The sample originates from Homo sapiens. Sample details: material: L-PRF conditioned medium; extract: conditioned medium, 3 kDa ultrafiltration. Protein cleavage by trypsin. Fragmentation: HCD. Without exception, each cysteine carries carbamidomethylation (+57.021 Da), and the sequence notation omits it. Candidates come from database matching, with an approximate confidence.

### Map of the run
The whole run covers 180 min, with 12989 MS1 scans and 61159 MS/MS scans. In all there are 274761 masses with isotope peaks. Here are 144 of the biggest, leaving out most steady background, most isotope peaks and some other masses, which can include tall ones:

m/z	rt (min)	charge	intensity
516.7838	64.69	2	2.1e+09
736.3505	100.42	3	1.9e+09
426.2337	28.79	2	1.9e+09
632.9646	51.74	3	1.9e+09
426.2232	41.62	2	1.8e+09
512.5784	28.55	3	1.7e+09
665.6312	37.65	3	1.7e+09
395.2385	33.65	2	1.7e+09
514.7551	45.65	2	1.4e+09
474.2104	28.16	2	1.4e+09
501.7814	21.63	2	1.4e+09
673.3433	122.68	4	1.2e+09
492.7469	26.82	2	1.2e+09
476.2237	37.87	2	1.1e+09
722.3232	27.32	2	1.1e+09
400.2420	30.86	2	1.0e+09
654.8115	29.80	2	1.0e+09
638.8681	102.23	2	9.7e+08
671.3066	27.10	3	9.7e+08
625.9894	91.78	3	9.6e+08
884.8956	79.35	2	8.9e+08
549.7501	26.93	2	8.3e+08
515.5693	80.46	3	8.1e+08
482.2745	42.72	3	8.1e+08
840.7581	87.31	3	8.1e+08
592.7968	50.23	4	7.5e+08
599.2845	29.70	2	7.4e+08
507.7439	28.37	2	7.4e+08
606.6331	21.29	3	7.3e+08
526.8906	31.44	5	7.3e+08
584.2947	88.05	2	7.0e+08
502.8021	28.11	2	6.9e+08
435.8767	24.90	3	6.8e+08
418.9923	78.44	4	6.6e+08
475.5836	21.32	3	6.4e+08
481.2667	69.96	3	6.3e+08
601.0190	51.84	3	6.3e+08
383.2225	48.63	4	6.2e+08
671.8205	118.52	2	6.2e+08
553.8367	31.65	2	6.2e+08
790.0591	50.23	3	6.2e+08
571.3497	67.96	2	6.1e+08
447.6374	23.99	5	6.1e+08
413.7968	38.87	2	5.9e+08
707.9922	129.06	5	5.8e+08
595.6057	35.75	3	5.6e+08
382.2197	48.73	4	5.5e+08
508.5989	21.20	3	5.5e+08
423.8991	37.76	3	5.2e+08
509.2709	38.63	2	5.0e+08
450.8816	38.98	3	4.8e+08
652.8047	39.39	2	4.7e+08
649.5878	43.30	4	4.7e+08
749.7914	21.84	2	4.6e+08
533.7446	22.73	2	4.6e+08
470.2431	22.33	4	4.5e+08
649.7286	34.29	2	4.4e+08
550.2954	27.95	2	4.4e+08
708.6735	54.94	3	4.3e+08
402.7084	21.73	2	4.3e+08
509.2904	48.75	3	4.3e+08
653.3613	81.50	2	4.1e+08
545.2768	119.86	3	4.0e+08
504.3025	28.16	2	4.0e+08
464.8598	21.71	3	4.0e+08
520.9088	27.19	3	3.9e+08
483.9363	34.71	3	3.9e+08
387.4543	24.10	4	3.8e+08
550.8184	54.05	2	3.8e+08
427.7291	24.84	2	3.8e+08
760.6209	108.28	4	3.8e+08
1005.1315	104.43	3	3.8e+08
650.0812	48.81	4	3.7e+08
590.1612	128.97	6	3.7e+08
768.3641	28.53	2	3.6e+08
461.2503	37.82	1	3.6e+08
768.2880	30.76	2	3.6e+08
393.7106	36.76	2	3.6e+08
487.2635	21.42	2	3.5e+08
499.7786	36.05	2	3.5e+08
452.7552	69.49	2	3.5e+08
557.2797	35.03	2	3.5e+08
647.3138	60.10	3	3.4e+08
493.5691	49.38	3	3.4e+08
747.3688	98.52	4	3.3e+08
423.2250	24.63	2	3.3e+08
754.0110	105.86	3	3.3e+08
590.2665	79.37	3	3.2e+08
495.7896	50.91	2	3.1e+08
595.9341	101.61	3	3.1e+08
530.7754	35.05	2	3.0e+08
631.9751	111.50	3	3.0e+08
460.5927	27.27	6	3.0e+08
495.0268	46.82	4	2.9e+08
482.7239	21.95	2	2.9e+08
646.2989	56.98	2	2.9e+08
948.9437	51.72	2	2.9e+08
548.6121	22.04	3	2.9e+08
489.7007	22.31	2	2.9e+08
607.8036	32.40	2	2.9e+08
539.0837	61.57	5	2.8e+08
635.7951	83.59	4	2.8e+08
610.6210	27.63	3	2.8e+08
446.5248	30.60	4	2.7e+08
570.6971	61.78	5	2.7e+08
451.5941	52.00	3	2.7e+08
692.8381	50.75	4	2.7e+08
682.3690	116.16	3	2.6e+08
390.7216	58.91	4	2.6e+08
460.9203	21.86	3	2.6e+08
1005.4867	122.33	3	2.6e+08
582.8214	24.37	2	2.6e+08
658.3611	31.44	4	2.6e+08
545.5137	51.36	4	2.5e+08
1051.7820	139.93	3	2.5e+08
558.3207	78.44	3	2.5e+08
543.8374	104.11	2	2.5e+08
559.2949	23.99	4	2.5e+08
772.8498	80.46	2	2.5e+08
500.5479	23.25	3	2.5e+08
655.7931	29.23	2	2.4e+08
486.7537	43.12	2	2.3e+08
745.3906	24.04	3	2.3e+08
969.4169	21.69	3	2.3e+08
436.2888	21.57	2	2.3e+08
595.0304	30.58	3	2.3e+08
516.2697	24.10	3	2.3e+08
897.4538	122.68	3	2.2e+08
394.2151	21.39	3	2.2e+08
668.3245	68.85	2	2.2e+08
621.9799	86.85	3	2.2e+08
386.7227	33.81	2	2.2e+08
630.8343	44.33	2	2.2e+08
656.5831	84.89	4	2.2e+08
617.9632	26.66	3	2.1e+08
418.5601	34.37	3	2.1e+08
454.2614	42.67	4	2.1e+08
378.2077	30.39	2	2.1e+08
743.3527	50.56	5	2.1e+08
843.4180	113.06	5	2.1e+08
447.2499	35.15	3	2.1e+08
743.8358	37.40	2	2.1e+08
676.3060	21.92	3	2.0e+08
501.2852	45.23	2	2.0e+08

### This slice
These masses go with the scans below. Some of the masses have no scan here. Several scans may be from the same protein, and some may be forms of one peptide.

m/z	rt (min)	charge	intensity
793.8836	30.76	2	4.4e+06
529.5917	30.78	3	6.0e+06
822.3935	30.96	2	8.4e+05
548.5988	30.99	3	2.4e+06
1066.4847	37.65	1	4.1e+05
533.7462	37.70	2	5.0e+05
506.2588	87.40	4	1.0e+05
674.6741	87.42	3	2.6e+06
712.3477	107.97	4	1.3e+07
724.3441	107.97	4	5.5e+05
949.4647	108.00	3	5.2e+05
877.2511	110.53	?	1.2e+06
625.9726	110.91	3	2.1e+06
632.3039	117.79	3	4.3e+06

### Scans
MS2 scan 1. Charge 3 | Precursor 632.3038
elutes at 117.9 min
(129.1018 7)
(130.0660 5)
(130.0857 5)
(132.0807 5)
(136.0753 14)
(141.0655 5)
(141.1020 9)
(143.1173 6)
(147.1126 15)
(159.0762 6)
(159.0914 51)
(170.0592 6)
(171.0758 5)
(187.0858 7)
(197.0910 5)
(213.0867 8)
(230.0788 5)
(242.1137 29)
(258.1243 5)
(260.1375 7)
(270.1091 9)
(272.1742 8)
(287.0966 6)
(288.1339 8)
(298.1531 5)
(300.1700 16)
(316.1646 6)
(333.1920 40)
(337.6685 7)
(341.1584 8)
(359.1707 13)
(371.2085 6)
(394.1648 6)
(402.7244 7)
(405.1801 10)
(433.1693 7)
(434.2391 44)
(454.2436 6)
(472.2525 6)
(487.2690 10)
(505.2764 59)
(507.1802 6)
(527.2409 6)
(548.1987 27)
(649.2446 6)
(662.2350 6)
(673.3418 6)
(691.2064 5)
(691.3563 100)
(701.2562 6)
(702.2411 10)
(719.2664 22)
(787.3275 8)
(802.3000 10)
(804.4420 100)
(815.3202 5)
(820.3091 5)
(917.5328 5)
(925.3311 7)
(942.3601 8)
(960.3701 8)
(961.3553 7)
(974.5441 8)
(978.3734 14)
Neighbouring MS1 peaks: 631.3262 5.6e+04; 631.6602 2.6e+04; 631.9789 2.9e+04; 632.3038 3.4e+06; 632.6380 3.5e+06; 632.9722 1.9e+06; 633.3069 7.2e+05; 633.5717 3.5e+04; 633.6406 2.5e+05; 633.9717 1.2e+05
Annotation: 147.1126: y1 +K | 333.1920: y2 +W | 434.2391: y3 +T | 505.2764: y4 +A | 691.3563: y5 +W | 804.4420: y6 +I | 402.7244: y6++ | 974.5441: y8 +GI | 159.0762: b2 +AS | 978.3734: b10 | 129.1018: y1-H2O | 130.0857: y1-NH3 | 316.1646: y2-NH3 | 487.2690: y4-H2O | 673.3418: y5-H2O | 337.6685: y5-NH3++ | 141.0655: b2-H2O | 242.1137: b3-H2O | 960.3701: b10-H2O | 961.3553: b10-NH3 | 213.0867: int(PN(+0.98)) | 230.0788: int(DN) | 258.1243: int(WA) | 260.1375: int(TW-CO) | 270.1091: int(PN(+0.98)G) | 272.1742: int(IW-CO) | 287.0966: int(DNG) | 288.1339: int(TW) | 300.1700: int(IW) | 341.1584: int(WAT-H2O) | 359.1707: int(WAT) | 371.2085: int(IWA) | 433.1693: int(PN(+0.98)GY) | 472.2525: int(IWAT) | 548.1987: int(PN(+0.98)GYD) | 136.0753: imm Y | 159.0914: imm W
Best match: ASTPN(+0.98)GYDNGIIWATWK (fair, 65%) / ASTPNGYDN(+0.98)GIIWATWK (speculative, 30%)
Source protein: Fibrinogen gamma chain (FGG, P02679)

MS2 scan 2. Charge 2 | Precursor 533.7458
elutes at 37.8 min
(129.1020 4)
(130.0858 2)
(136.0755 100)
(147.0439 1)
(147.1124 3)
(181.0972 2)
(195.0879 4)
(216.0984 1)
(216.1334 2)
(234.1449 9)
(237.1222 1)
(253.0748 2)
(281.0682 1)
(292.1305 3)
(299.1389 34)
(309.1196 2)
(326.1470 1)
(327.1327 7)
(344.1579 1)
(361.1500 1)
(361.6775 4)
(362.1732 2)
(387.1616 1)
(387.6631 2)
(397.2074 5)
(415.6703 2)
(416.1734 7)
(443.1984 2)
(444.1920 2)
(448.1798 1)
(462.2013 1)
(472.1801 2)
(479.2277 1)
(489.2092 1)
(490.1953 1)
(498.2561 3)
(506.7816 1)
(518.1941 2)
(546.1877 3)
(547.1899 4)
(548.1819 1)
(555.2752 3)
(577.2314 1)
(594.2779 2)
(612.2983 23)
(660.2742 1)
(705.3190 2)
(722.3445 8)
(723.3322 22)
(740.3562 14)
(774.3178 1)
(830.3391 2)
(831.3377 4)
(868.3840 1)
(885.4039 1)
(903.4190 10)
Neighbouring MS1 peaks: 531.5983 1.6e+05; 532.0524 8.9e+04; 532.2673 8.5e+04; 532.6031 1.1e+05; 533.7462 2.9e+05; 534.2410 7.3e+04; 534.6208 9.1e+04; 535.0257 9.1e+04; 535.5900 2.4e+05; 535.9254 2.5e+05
Annotation: 147.1124: y1 +K | 234.1449: y2 +S | 397.2074: y3 +Y | 498.2561: y4 +T | 555.2752: y5 +G | 612.2983: y6 +G | 740.3562: y7 +Q | 903.4190: y8 +Y | 327.1327: b2 +YY | 129.1020: y1-H2O | 130.0858: y1-NH3 | 216.1334: y2-H2O | 722.3445: y7-H2O | 723.3322: y7-NH3 | 361.6775: y7-H2O++ | 885.4039: y8-H2O | 309.1196: b2-H2O | 299.1389: a2 | 216.0984: int(GGT) | 292.1305: int(YQ) | 344.1579: int(QGGT) | 136.0755: imm Y
Best match: YYQGGTYSK (firm, 99%)
Source protein: Fibrinogen gamma chain (FGG, P02679)

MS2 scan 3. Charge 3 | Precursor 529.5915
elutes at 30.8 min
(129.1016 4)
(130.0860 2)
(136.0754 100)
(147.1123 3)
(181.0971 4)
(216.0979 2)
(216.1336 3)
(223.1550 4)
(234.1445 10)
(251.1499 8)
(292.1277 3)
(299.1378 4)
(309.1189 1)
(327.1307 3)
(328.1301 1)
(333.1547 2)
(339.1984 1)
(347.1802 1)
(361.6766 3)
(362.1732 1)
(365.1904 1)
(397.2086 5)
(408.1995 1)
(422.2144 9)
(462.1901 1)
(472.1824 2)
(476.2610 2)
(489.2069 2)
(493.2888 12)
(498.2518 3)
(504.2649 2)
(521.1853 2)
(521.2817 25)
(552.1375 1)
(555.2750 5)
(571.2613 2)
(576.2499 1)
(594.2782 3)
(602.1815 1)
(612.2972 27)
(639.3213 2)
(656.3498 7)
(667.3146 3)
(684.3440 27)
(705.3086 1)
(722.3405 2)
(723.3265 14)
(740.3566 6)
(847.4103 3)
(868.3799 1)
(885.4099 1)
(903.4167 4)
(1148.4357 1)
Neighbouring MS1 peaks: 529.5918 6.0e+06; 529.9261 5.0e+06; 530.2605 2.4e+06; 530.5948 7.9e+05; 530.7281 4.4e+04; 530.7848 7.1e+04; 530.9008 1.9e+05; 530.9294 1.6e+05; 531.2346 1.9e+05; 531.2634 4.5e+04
Relative to scan 2, this peptide measures about 520.28 Da heavier. Shared peaks include that scan's y1, y2, y3, y4, y5, y6, y7 and y8. Shifted by that mass: that scan's b2 to 847.4103 (b7 here).
Annotation: 147.1123: y1 +K | 234.1445: y2 +S | 397.2086: y3 +Y | 498.2518: y4 +T | 555.2750: y5 +G | 612.2972: y6 +G | 740.3566: y7 +Q | 903.4167: y8 +Y | 251.1499: b2 +HL | 365.1904: b3 +N | 422.2144: b4 +G | 521.2817: b5 +V | 684.3440: b6 +Y | 847.4103: b7 +Y | 129.1016: y1-H2O | 130.0860: y1-NH3 | 216.1336: y2-H2O | 722.3405: y7-H2O | 723.3265: y7-NH3 | 361.6766: y7-H2O++ | 885.4099: y8-H2O | 347.1802: b3-H2O | 667.3146: b6-NH3 | 223.1550: a2 | 493.2888: a5 | 656.3498: a6 | 216.0979: int(GGT) | 292.1277: int(YQ) | 299.1378: int(YY-CO) | 327.1307: int(YY) | 136.0754: imm Y
Best match: HLNGVYYQGGTYSK (firm, 99%)
Source protein: Fibrinogen gamma chain (FGG, P02679)

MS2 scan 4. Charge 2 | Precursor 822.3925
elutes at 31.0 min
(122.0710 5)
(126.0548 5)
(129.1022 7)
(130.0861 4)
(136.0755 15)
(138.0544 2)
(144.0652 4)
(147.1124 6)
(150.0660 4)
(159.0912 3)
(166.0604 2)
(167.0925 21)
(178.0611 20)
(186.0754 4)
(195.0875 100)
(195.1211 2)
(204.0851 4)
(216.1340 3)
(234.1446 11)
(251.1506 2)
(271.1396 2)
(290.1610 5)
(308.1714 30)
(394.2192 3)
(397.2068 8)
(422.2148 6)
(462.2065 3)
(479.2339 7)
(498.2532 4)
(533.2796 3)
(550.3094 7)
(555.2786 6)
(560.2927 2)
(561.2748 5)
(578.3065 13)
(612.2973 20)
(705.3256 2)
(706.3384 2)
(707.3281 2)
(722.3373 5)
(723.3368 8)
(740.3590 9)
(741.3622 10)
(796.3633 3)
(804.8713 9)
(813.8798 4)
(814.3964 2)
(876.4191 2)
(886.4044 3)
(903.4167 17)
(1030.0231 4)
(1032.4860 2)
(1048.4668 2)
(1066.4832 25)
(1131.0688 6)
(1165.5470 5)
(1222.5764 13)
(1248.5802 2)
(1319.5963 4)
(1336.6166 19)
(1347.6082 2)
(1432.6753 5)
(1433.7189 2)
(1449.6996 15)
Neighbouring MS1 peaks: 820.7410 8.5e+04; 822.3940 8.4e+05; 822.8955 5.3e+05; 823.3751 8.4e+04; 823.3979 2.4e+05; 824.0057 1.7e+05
Relative to scan 3, the neutral mass is about 57.02 Da heavier. Recurring here: that scan's y1, y2, y3, y4, y5, y6, y7 and y8. Moved by the same mass: scan 3's b2 to 308.1714 (b3 here), b3 to 422.2148 (b4 here), b4 to 479.2339 (b5 here), b5 to 578.3065 (b6 here), b6 to 741.3622 (b7 here).
Annotation: 147.1124: y1 +K | 234.1446: y2 +S | 397.2068: y3 +Y | 498.2532: y4 +T | 555.2786: y5 +G | 612.2973: y6 +G | 740.3590: y7 +Q | 903.4167: y8 +Y | 1066.4832: y9 +Y | 1165.5470: y10 +V | 1222.5764: y11 +G | 1336.6166: y12 +N | 1449.6996: y13 +L | 195.0875: b2 +GH | 308.1714: b3 +L | 422.2148: b4 +N | 479.2339: b5 +G | 578.3065: b6 +V | 741.3622: b7 +Y | 1032.4860: b9 +YQ | 129.1022: y1-H2O | 130.0861: y1-NH3 | 216.1340: y2-H2O | 722.3373: y7-H2O | 723.3368: y7-NH3 | 1048.4668: y9-H2O | 1319.5963: y12-NH3 | 1432.6753: y13-NH3 | 290.1610: b3-H2O | 462.2065: b5-NH3 | 560.2927: b6-H2O | 561.2748: b6-NH3 | 167.0925: a2 | 394.2192: a4 | 550.3094: a6 | 813.8798: prec-NH3++ | 251.1506: int(HL) | 271.1396: int(NGV) | 136.0755: imm Y
Best match: GHLNGVYYQGGTYSK (firm, 99%)
Source protein: Fibrinogen gamma chain (FGG, P02679)

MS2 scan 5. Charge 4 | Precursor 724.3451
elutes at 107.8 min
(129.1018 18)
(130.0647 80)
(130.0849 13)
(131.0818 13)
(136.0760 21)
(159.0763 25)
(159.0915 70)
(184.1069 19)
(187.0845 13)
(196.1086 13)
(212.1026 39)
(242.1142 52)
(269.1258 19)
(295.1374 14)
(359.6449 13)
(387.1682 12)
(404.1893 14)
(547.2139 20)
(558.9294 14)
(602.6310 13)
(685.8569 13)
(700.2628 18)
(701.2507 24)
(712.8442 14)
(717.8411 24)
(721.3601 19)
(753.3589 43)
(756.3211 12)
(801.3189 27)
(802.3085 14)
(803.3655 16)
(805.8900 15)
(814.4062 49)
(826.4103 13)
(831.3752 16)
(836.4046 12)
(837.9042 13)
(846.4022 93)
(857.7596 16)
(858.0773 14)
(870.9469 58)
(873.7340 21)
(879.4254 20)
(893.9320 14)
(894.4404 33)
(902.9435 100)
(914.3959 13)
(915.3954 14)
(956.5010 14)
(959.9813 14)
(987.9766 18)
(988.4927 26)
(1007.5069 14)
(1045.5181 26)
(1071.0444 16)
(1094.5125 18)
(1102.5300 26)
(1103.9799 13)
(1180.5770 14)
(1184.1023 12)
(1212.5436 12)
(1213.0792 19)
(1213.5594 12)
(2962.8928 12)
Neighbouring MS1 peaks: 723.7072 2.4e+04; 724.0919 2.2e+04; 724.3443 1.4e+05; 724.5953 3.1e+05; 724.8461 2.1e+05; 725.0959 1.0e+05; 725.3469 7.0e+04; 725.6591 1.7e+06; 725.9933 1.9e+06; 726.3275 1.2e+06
Annotation: 717.8411: y10++ | 753.3589: y11++ +A | 846.4022: y12++ +W | 902.9435: y13++ +I | 1102.5300: y17++ | 159.0763: b2 +AS | 129.1018: y1-H2O | 130.0849: y1-NH3 | 721.3601: y11-CH4SO++ | 814.4062: y12-CH4SO++ | 870.9469: y13-CH4SO++ | 893.9320: y13-H2O++ | 242.1142: b3-H2O | 131.0818: a2 | 269.1258: int(PNG) | 547.2139: int(PNGYD) | 136.0760: imm Y | 159.0915: imm W
Best match: ASTPNGYDNGIIWATW(+31.99)KTRWYSM(+15.99)K (speculative, 15%) / ASTPNGYDNGIIWATWKTRW(+31.99)YSM(+15.99)K (speculative, 15%) / other (fair, 70%)
Source protein: Fibrinogen gamma chain (FGG, P02679), if the peptide is right

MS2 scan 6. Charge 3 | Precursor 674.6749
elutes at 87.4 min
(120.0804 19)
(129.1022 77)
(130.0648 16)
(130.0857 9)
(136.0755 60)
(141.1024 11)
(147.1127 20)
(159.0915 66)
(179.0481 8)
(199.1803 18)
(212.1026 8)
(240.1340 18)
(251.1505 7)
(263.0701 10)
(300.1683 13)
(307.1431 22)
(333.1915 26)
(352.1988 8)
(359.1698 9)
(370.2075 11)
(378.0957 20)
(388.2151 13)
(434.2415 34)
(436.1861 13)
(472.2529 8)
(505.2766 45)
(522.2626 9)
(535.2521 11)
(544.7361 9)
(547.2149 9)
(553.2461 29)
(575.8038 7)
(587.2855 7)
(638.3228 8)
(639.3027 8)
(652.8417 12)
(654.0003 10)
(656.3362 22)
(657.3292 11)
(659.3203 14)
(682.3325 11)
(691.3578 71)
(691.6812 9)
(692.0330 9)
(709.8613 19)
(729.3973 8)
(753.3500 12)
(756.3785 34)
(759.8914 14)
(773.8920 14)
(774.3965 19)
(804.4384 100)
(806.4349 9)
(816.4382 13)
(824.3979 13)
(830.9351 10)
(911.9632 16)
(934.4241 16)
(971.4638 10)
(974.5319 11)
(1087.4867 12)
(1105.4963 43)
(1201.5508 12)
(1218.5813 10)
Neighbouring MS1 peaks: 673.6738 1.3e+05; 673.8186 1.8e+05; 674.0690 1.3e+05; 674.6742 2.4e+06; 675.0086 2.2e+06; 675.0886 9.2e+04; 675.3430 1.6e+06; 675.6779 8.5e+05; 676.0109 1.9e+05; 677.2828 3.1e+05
Annotation: 147.1127: y1 +K | 333.1915: y2 +W | 434.2415: y3 +T | 505.2766: y4 +A | 691.3578: y5 +W | 804.4384: y6 +I | 974.5319: y8 +GI | 388.2151: b4 | 656.3362: b7 +PNG | 934.4241: b9 +YD | 1105.4963: b11 +NG | 553.2461: b11++ | 1218.5813: b12 +I | 129.1022: y1-H2O | 130.0857: y1-NH3 | 370.2075: b4-H2O | 638.3228: b7-H2O | 639.3027: b7-NH3 | 1087.4867: b11-H2O | 544.7361: b11-NH3++ | 1201.5508: b12-NH3 | 657.3292: b13-H2O++ | 212.1026: int(PN) | 300.1683: int(IW) | 359.1698: int(WAT) | 472.2529: int(IWAT) | 547.2149: int(PNGYD) | 136.0755: imm Y | 159.0915: imm W
Best match: KASTPNGYDNGIIWATWK (firm, 99%)
Source protein: Fibrinogen gamma chain (FGG, P02679)

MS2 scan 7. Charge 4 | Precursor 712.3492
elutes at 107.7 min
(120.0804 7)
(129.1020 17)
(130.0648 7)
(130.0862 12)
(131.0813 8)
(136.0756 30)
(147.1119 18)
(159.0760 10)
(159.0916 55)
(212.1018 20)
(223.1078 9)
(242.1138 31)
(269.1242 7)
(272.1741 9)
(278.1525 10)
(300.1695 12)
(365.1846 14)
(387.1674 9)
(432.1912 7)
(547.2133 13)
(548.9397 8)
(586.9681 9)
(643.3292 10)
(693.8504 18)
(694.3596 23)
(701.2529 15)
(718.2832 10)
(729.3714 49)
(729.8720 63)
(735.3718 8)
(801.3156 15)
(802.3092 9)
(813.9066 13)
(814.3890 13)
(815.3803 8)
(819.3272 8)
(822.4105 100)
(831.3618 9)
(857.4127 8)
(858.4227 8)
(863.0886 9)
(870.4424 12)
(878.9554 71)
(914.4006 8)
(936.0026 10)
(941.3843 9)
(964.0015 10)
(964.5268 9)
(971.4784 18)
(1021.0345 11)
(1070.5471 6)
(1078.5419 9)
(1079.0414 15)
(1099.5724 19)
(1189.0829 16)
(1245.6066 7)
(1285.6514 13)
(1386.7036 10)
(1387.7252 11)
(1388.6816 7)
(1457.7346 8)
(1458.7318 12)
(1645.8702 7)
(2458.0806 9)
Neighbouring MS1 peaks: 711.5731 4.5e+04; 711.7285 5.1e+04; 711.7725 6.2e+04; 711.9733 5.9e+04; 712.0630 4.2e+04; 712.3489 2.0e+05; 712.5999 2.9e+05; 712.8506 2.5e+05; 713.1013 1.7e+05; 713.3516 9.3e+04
Annotation: 147.1119: y1 +K | 278.1525: y2 +M | 365.1846: y3 +S | 971.4784: y7 | 1099.5724: y8 +K | 1285.6514: y9 +W | 643.3292: y9++ | 1386.7036: y10 +T | 693.8504: y10++ | 1457.7346: y11 +A | 729.3714: y11++ | 822.4105: y12++ +W | 878.9554: y13++ +I | 964.0015: y15++ +GI | 1021.0345: y16++ +N | 1078.5419: y17++ +D | 1245.6066: y20++ +NGY | 863.0886: y21+++ +P | 159.0760: b2 +AS | 129.1020: y1-H2O | 130.0862: y1-NH3 | 813.9066: y12-NH3++ | 242.1138: b3-H2O | 131.0813: a2 | 212.1018: int(PN) | 269.1242: int(PNG) | 272.1741: int(IW-CO) | 300.1695: int(IW) | 432.1912: int(PNGY) | 547.2133: int(PNGYD) | 136.0756: imm Y | 159.0916: imm W | 729.8720: y11++ isotope | 1079.0414: y17++ isotope | 1458.7318: y11 isotope
Best match: ASTPNGYDNGIIWATWKTRWYSMK (firm, 99%)
Source protein: Fibrinogen gamma chain (FGG, P02679)

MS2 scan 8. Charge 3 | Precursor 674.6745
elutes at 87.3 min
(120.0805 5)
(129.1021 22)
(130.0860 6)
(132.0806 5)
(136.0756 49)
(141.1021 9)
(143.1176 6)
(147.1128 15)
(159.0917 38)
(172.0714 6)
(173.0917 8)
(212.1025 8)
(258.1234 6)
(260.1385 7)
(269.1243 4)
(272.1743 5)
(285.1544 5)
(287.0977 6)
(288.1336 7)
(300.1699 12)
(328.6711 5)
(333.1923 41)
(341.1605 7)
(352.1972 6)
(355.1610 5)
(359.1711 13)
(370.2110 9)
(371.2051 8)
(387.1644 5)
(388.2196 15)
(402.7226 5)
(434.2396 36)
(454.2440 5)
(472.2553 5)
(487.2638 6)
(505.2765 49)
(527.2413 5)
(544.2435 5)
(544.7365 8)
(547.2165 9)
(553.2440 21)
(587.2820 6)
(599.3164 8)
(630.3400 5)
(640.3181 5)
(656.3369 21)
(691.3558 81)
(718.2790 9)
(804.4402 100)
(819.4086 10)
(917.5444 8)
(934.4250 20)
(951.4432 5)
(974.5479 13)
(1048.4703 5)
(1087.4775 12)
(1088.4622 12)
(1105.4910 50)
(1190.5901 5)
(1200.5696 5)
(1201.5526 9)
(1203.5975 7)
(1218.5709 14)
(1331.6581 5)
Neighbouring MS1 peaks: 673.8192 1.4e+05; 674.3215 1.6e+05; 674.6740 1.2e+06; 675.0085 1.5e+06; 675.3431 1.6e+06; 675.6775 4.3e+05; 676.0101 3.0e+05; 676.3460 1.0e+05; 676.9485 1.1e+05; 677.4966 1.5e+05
Same precursor as scan 6 and at about the same time. Recurring here: scan 6's b12, y1, y2, y3, y4, y5, y6 and y8.
Annotation: 147.1128: y1 +K | 333.1923: y2 +W | 434.2396: y3 +T | 505.2765: y4 +A | 691.3558: y5 +W | 804.4402: y6 +I | 402.7226: y6++ | 974.5479: y8 +GI | 388.2196: b4 | 599.3164: b6 +PN | 656.3369: b7 +G | 328.6711: b7++ | 934.4250: b9 +YD | 1048.4703: b10 +N | 1105.4910: b11 +G | 553.2440: b11++ | 1218.5709: b12 +I | 1331.6581: b13 +I | 129.1021: y1-H2O | 130.0860: y1-NH3 | 487.2638: y4-H2O | 370.2110: b4-H2O | 1087.4775: b11-H2O | 1088.4622: b11-NH3 | 544.2435: b11-H2O++ | 544.7365: b11-NH3++ | 1200.5696: b12-H2O | 1201.5526: b12-NH3 | 172.0714: int(NG) | 173.0917: int(AT) | 212.1025: int(PN) | 258.1234: int(WA) | 260.1385: int(TW-CO) | 269.1243: int(PNG) | 272.1743: int(IW-CO) | 285.1544: int(NGI) | 287.0977: int(DNG) | 288.1336: int(TW) | 300.1699: int(IW) | 341.1605: int(WAT-H2O) | 359.1711: int(WAT) | 371.2051: int(IWA) | 472.2553: int(IWAT) | 547.2165: int(PNGYD) | 136.0756: imm Y | 159.0917: imm W
Best match: KASTPNGYDNGIIWATWK (firm, 99%)
Source protein: Fibrinogen gamma chain (FGG, P02679)

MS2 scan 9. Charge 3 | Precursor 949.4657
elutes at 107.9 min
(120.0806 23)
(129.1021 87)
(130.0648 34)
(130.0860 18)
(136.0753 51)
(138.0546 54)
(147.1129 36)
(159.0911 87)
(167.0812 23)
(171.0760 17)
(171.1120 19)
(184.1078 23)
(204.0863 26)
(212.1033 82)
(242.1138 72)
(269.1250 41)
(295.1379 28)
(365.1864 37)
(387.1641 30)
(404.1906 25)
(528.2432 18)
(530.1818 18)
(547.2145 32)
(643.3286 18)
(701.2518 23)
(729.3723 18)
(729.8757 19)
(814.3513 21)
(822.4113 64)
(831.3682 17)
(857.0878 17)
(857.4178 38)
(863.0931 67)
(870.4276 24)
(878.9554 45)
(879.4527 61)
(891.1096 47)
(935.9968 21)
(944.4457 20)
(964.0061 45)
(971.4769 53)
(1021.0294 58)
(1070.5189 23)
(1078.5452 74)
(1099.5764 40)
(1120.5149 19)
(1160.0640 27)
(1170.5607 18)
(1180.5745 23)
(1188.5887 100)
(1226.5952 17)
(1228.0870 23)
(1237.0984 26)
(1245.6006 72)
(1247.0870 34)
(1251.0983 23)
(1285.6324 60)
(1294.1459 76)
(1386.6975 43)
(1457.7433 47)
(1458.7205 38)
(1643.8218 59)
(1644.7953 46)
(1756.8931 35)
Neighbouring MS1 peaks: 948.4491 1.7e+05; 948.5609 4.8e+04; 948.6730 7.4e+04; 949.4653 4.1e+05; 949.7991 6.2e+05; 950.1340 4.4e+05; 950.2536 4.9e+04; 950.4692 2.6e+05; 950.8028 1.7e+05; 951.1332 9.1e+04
Same neutral mass as scan 7, at another charge and at about the same time. The peaks in common include that scan's y11++, y12++, y13++, y15++, y16++, y17++, y20++ and y21+++.
Annotation: 147.1129: y1 +K | 365.1864: y3 +SM | 870.4276: y6 +RWY | 971.4769: y7 +T | 1099.5764: y8 +K | 1285.6324: y9 +W | 643.3286: y9++ | 1386.6975: y10 +T | 1457.7433: y11 +A | 729.3723: y11++ | 1643.8218: y12 +W | 822.4113: y12++ | 1756.8931: y13 +I | 878.9554: y13++ | 964.0061: y15++ +GI | 1021.0294: y16++ +N | 1078.5452: y17++ +D | 1188.5887: y19++ +GY | 1245.6006: y20++ +N | 1294.1459: y21++ +P | 863.0931: y21+++ | 528.2432: b6 | 1160.0640: b20++ | 129.1021: y1-H2O | 130.0860: y1-NH3 | 1237.0984: y20-NH3++ | 242.1138: b3-H2O | 171.1120: int(GI) | 184.1078: int(PN-CO) | 212.1033: int(PN) | 269.1250: int(PNG) | 547.2145: int(PNGYD) | 136.0753: imm Y | 159.0911: imm W | 729.8757: y11++ isotope | 879.4527: y13++ isotope
Best match: ASTPNGYDNGIIWATWKTRWYSMK (firm, 99%)
Source protein: Fibrinogen gamma chain (FGG, P02679)

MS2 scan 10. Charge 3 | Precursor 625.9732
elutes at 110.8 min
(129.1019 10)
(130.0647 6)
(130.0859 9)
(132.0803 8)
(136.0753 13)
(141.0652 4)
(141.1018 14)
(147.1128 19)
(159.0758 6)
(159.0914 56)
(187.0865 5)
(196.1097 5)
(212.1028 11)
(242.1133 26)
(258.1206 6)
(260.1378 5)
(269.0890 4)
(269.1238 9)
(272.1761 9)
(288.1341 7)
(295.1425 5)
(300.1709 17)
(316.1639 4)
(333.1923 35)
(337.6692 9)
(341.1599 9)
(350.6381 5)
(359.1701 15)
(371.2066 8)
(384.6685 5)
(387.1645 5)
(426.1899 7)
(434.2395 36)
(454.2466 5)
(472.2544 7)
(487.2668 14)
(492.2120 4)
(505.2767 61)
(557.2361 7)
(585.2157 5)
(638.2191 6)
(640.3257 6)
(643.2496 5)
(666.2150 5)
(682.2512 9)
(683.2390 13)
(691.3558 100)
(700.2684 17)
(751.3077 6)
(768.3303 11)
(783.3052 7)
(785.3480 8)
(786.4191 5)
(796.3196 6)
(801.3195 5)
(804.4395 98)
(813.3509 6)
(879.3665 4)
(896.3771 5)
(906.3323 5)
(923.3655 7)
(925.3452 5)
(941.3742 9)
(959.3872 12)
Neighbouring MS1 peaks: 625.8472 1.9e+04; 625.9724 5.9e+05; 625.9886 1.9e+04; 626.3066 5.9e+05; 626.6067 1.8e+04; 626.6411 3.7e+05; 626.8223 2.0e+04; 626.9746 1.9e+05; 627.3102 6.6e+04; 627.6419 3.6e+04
Annotation: 147.1128: y1 +K | 333.1923: y2 +W | 434.2395: y3 +T | 505.2767: y4 +A | 691.3558: y5 +W | 804.4395: y6 +I | 159.0758: b2 +AS | 242.1133: b3 +T(-18.01) | 959.3872: b10 | 129.1019: y1-H2O | 130.0859: y1-NH3 | 316.1639: y2-NH3 | 487.2668: y4-H2O | 337.6692: y5-NH3++ | 141.0652: b2-H2O | 941.3742: b10-H2O | 212.1028: int(PN) | 260.1378: int(TW-CO) | 269.1238: int(PNG) | 272.1761: int(IW-CO) | 288.1341: int(TW) | 295.1425: int(T(-18.01)PN) | 300.1709: int(IW) | 341.1599: int(WAT-H2O) | 359.1701: int(WAT) | 371.2066: int(IWA) | 472.2544: int(IWAT) | 136.0753: imm Y | 159.0914: imm W
Best match: AST(-18.01)PNGYDNGIIWATWK (tentative, 40%) / ASTPNGYD(-18.01)NGIIWATWK (speculative, 35%) / AS(-18.01)TPNGYDNGIIWATWK (speculative, 10%) / other (speculative, 15%)
Source protein: Fibrinogen gamma chain (FGG, P02679)

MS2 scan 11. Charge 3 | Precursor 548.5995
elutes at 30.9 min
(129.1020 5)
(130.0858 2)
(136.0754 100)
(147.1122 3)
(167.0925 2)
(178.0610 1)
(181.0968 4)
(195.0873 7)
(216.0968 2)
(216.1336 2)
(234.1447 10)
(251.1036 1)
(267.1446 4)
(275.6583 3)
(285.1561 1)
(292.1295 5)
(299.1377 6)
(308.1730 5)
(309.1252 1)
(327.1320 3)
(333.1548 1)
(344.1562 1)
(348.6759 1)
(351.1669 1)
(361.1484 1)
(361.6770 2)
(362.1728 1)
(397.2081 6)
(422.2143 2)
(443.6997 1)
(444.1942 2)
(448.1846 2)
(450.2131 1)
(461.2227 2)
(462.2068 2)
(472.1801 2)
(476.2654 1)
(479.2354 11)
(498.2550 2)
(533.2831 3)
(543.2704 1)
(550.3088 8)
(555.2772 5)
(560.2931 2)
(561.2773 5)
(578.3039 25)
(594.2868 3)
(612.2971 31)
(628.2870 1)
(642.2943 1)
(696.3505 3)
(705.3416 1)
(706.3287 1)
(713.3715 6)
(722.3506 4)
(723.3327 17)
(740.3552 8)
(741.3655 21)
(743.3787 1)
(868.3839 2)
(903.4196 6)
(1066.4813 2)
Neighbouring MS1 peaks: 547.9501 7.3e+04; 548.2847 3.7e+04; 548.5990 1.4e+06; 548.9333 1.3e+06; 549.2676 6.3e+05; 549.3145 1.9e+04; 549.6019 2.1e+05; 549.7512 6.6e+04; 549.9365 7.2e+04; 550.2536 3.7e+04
Same neutral mass as scan 4, in a different charge state and at about the same time. Recurring here: scan 4's y2, y3, y4, y5, y6, y7, y8 and y9.
Annotation: 147.1122: y1 +K | 234.1447: y2 +S | 397.2081: y3 +Y | 498.2550: y4 +T | 555.2772: y5 +G | 612.2971: y6 +G | 740.3552: y7 +Q | 903.4196: y8 +Y | 1066.4813: y9 +Y | 195.0873: b2 +GH | 308.1730: b3 +L | 422.2143: b4 +N | 479.2354: b5 +G | 578.3039: b6 +V | 741.3655: b7 +Y | 129.1020: y1-H2O | 130.0858: y1-NH3 | 216.1336: y2-H2O | 594.2868: y6-H2O | 722.3506: y7-H2O | 723.3327: y7-NH3 | 361.6770: y7-H2O++ | 362.1728: y7-NH3++ | 443.6997: y8-NH3++ | 461.2227: b5-H2O | 462.2068: b5-NH3 | 560.2931: b6-H2O | 561.2773: b6-NH3 | 167.0925: a2 | 550.3088: a6 | 713.3715: a7 | 216.0968: int(GGT) | 251.1036: int(YS) | 285.1561: int(LNG) | 292.1295: int(YQ) | 299.1377: int(YY-CO) | 327.1320: int(YY) | 344.1562: int(QGGT) | 136.0754: imm Y
Best match: GHLNGVYYQGGTYSK (firm, 99%)
Source protein: Fibrinogen gamma chain (FGG, P02679)

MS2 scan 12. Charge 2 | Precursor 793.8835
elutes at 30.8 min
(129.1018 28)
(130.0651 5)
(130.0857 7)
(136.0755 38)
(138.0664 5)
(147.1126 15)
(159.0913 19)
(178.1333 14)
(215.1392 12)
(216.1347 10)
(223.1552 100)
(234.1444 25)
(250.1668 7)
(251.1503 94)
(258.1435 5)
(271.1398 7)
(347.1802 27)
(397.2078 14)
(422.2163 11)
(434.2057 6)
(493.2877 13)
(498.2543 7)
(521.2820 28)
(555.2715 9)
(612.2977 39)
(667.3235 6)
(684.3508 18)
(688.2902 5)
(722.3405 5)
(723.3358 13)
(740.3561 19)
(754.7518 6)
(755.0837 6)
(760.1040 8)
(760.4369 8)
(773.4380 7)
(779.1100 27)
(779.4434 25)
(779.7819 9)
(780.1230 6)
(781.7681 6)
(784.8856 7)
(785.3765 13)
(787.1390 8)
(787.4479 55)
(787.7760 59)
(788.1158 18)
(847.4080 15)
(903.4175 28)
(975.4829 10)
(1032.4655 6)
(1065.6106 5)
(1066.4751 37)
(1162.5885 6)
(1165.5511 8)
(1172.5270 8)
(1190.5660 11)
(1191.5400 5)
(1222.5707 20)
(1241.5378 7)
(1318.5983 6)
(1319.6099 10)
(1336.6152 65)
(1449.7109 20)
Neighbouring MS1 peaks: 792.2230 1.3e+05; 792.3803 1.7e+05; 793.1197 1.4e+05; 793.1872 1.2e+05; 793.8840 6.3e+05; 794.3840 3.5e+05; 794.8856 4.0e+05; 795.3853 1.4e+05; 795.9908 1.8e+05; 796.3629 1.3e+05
Same neutral mass as scan 3, in a different charge state and at about the same time. Recurring here: scan 3's y1, y2, y3, y4, y5, y6, y7 and y8.
Annotation: 147.1126: y1 +K | 234.1444: y2 +S | 397.2078: y3 +Y | 498.2543: y4 +T | 555.2715: y5 +G | 612.2977: y6 +G | 740.3561: y7 +Q | 903.4175: y8 +Y | 1066.4751: y9 +Y | 1165.5511: y10 +V | 1222.5707: y11 +G | 1336.6152: y12 +N | 1449.7109: y13 +L | 251.1503: b2 +HL | 422.2163: b4 +NG | 521.2820: b5 +V | 684.3508: b6 +Y | 847.4080: b7 +Y | 1190.5660: b11 | 129.1018: y1-H2O | 130.0857: y1-NH3 | 216.1347: y2-H2O | 722.3405: y7-H2O | 723.3358: y7-NH3 | 1318.5983: y12-H2O | 347.1802: b3-H2O | 667.3235: b6-NH3 | 223.1552: a2 | 493.2877: a5 | 785.3765: prec-NH3++ | 271.1398: int(NGV) | 434.2057: int(NGVY) | 136.0755: imm Y
Best match: HLNGVYYQGGTYSK (firm, 99%)
Source protein: Fibrinogen gamma chain (FGG, P02679)

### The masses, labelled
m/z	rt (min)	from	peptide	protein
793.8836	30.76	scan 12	HLNGVYYQGGTYSK	FGG
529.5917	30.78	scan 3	HLNGVYYQGGTYSK	FGG
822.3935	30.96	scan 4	GHLNGVYYQGGTYSK	FGG
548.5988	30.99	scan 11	GHLNGVYYQGGTYSK	FGG
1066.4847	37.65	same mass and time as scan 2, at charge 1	YYQGGTYSK	FGG
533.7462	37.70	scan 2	YYQGGTYSK	FGG
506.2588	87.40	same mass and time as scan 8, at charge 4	KASTPNGYDNGIIWATWK	FGG
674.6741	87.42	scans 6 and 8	KASTPNGYDNGIIWATWK	FGG
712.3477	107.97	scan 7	ASTPNGYDNGIIWATWKTRWYSMK	FGG
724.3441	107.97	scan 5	ASTPNGYDNGIIWATW(+31.99)KTRWYSM(+15.99)K (only a guess)	FGG, if the peptide is right
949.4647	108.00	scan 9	ASTPNGYDNGIIWATWKTRWYSMK	FGG
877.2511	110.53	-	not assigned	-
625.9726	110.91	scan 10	AST(-18.01)PNGYDNGIIWATWK (site uncertain)	FGG
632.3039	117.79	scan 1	ASTPN(+0.98)GYDNGIIWATWK (site uncertain)	FGG

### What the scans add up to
- Scans 1, 2, 3, 4, 6, 7, 8, 9, 10, 11 and 12: 6 peptides of Fibrinogen gamma chain (FGG, P02679). These scans cover residues 368-406 of its 453 residues. Scan 5 may belong here too.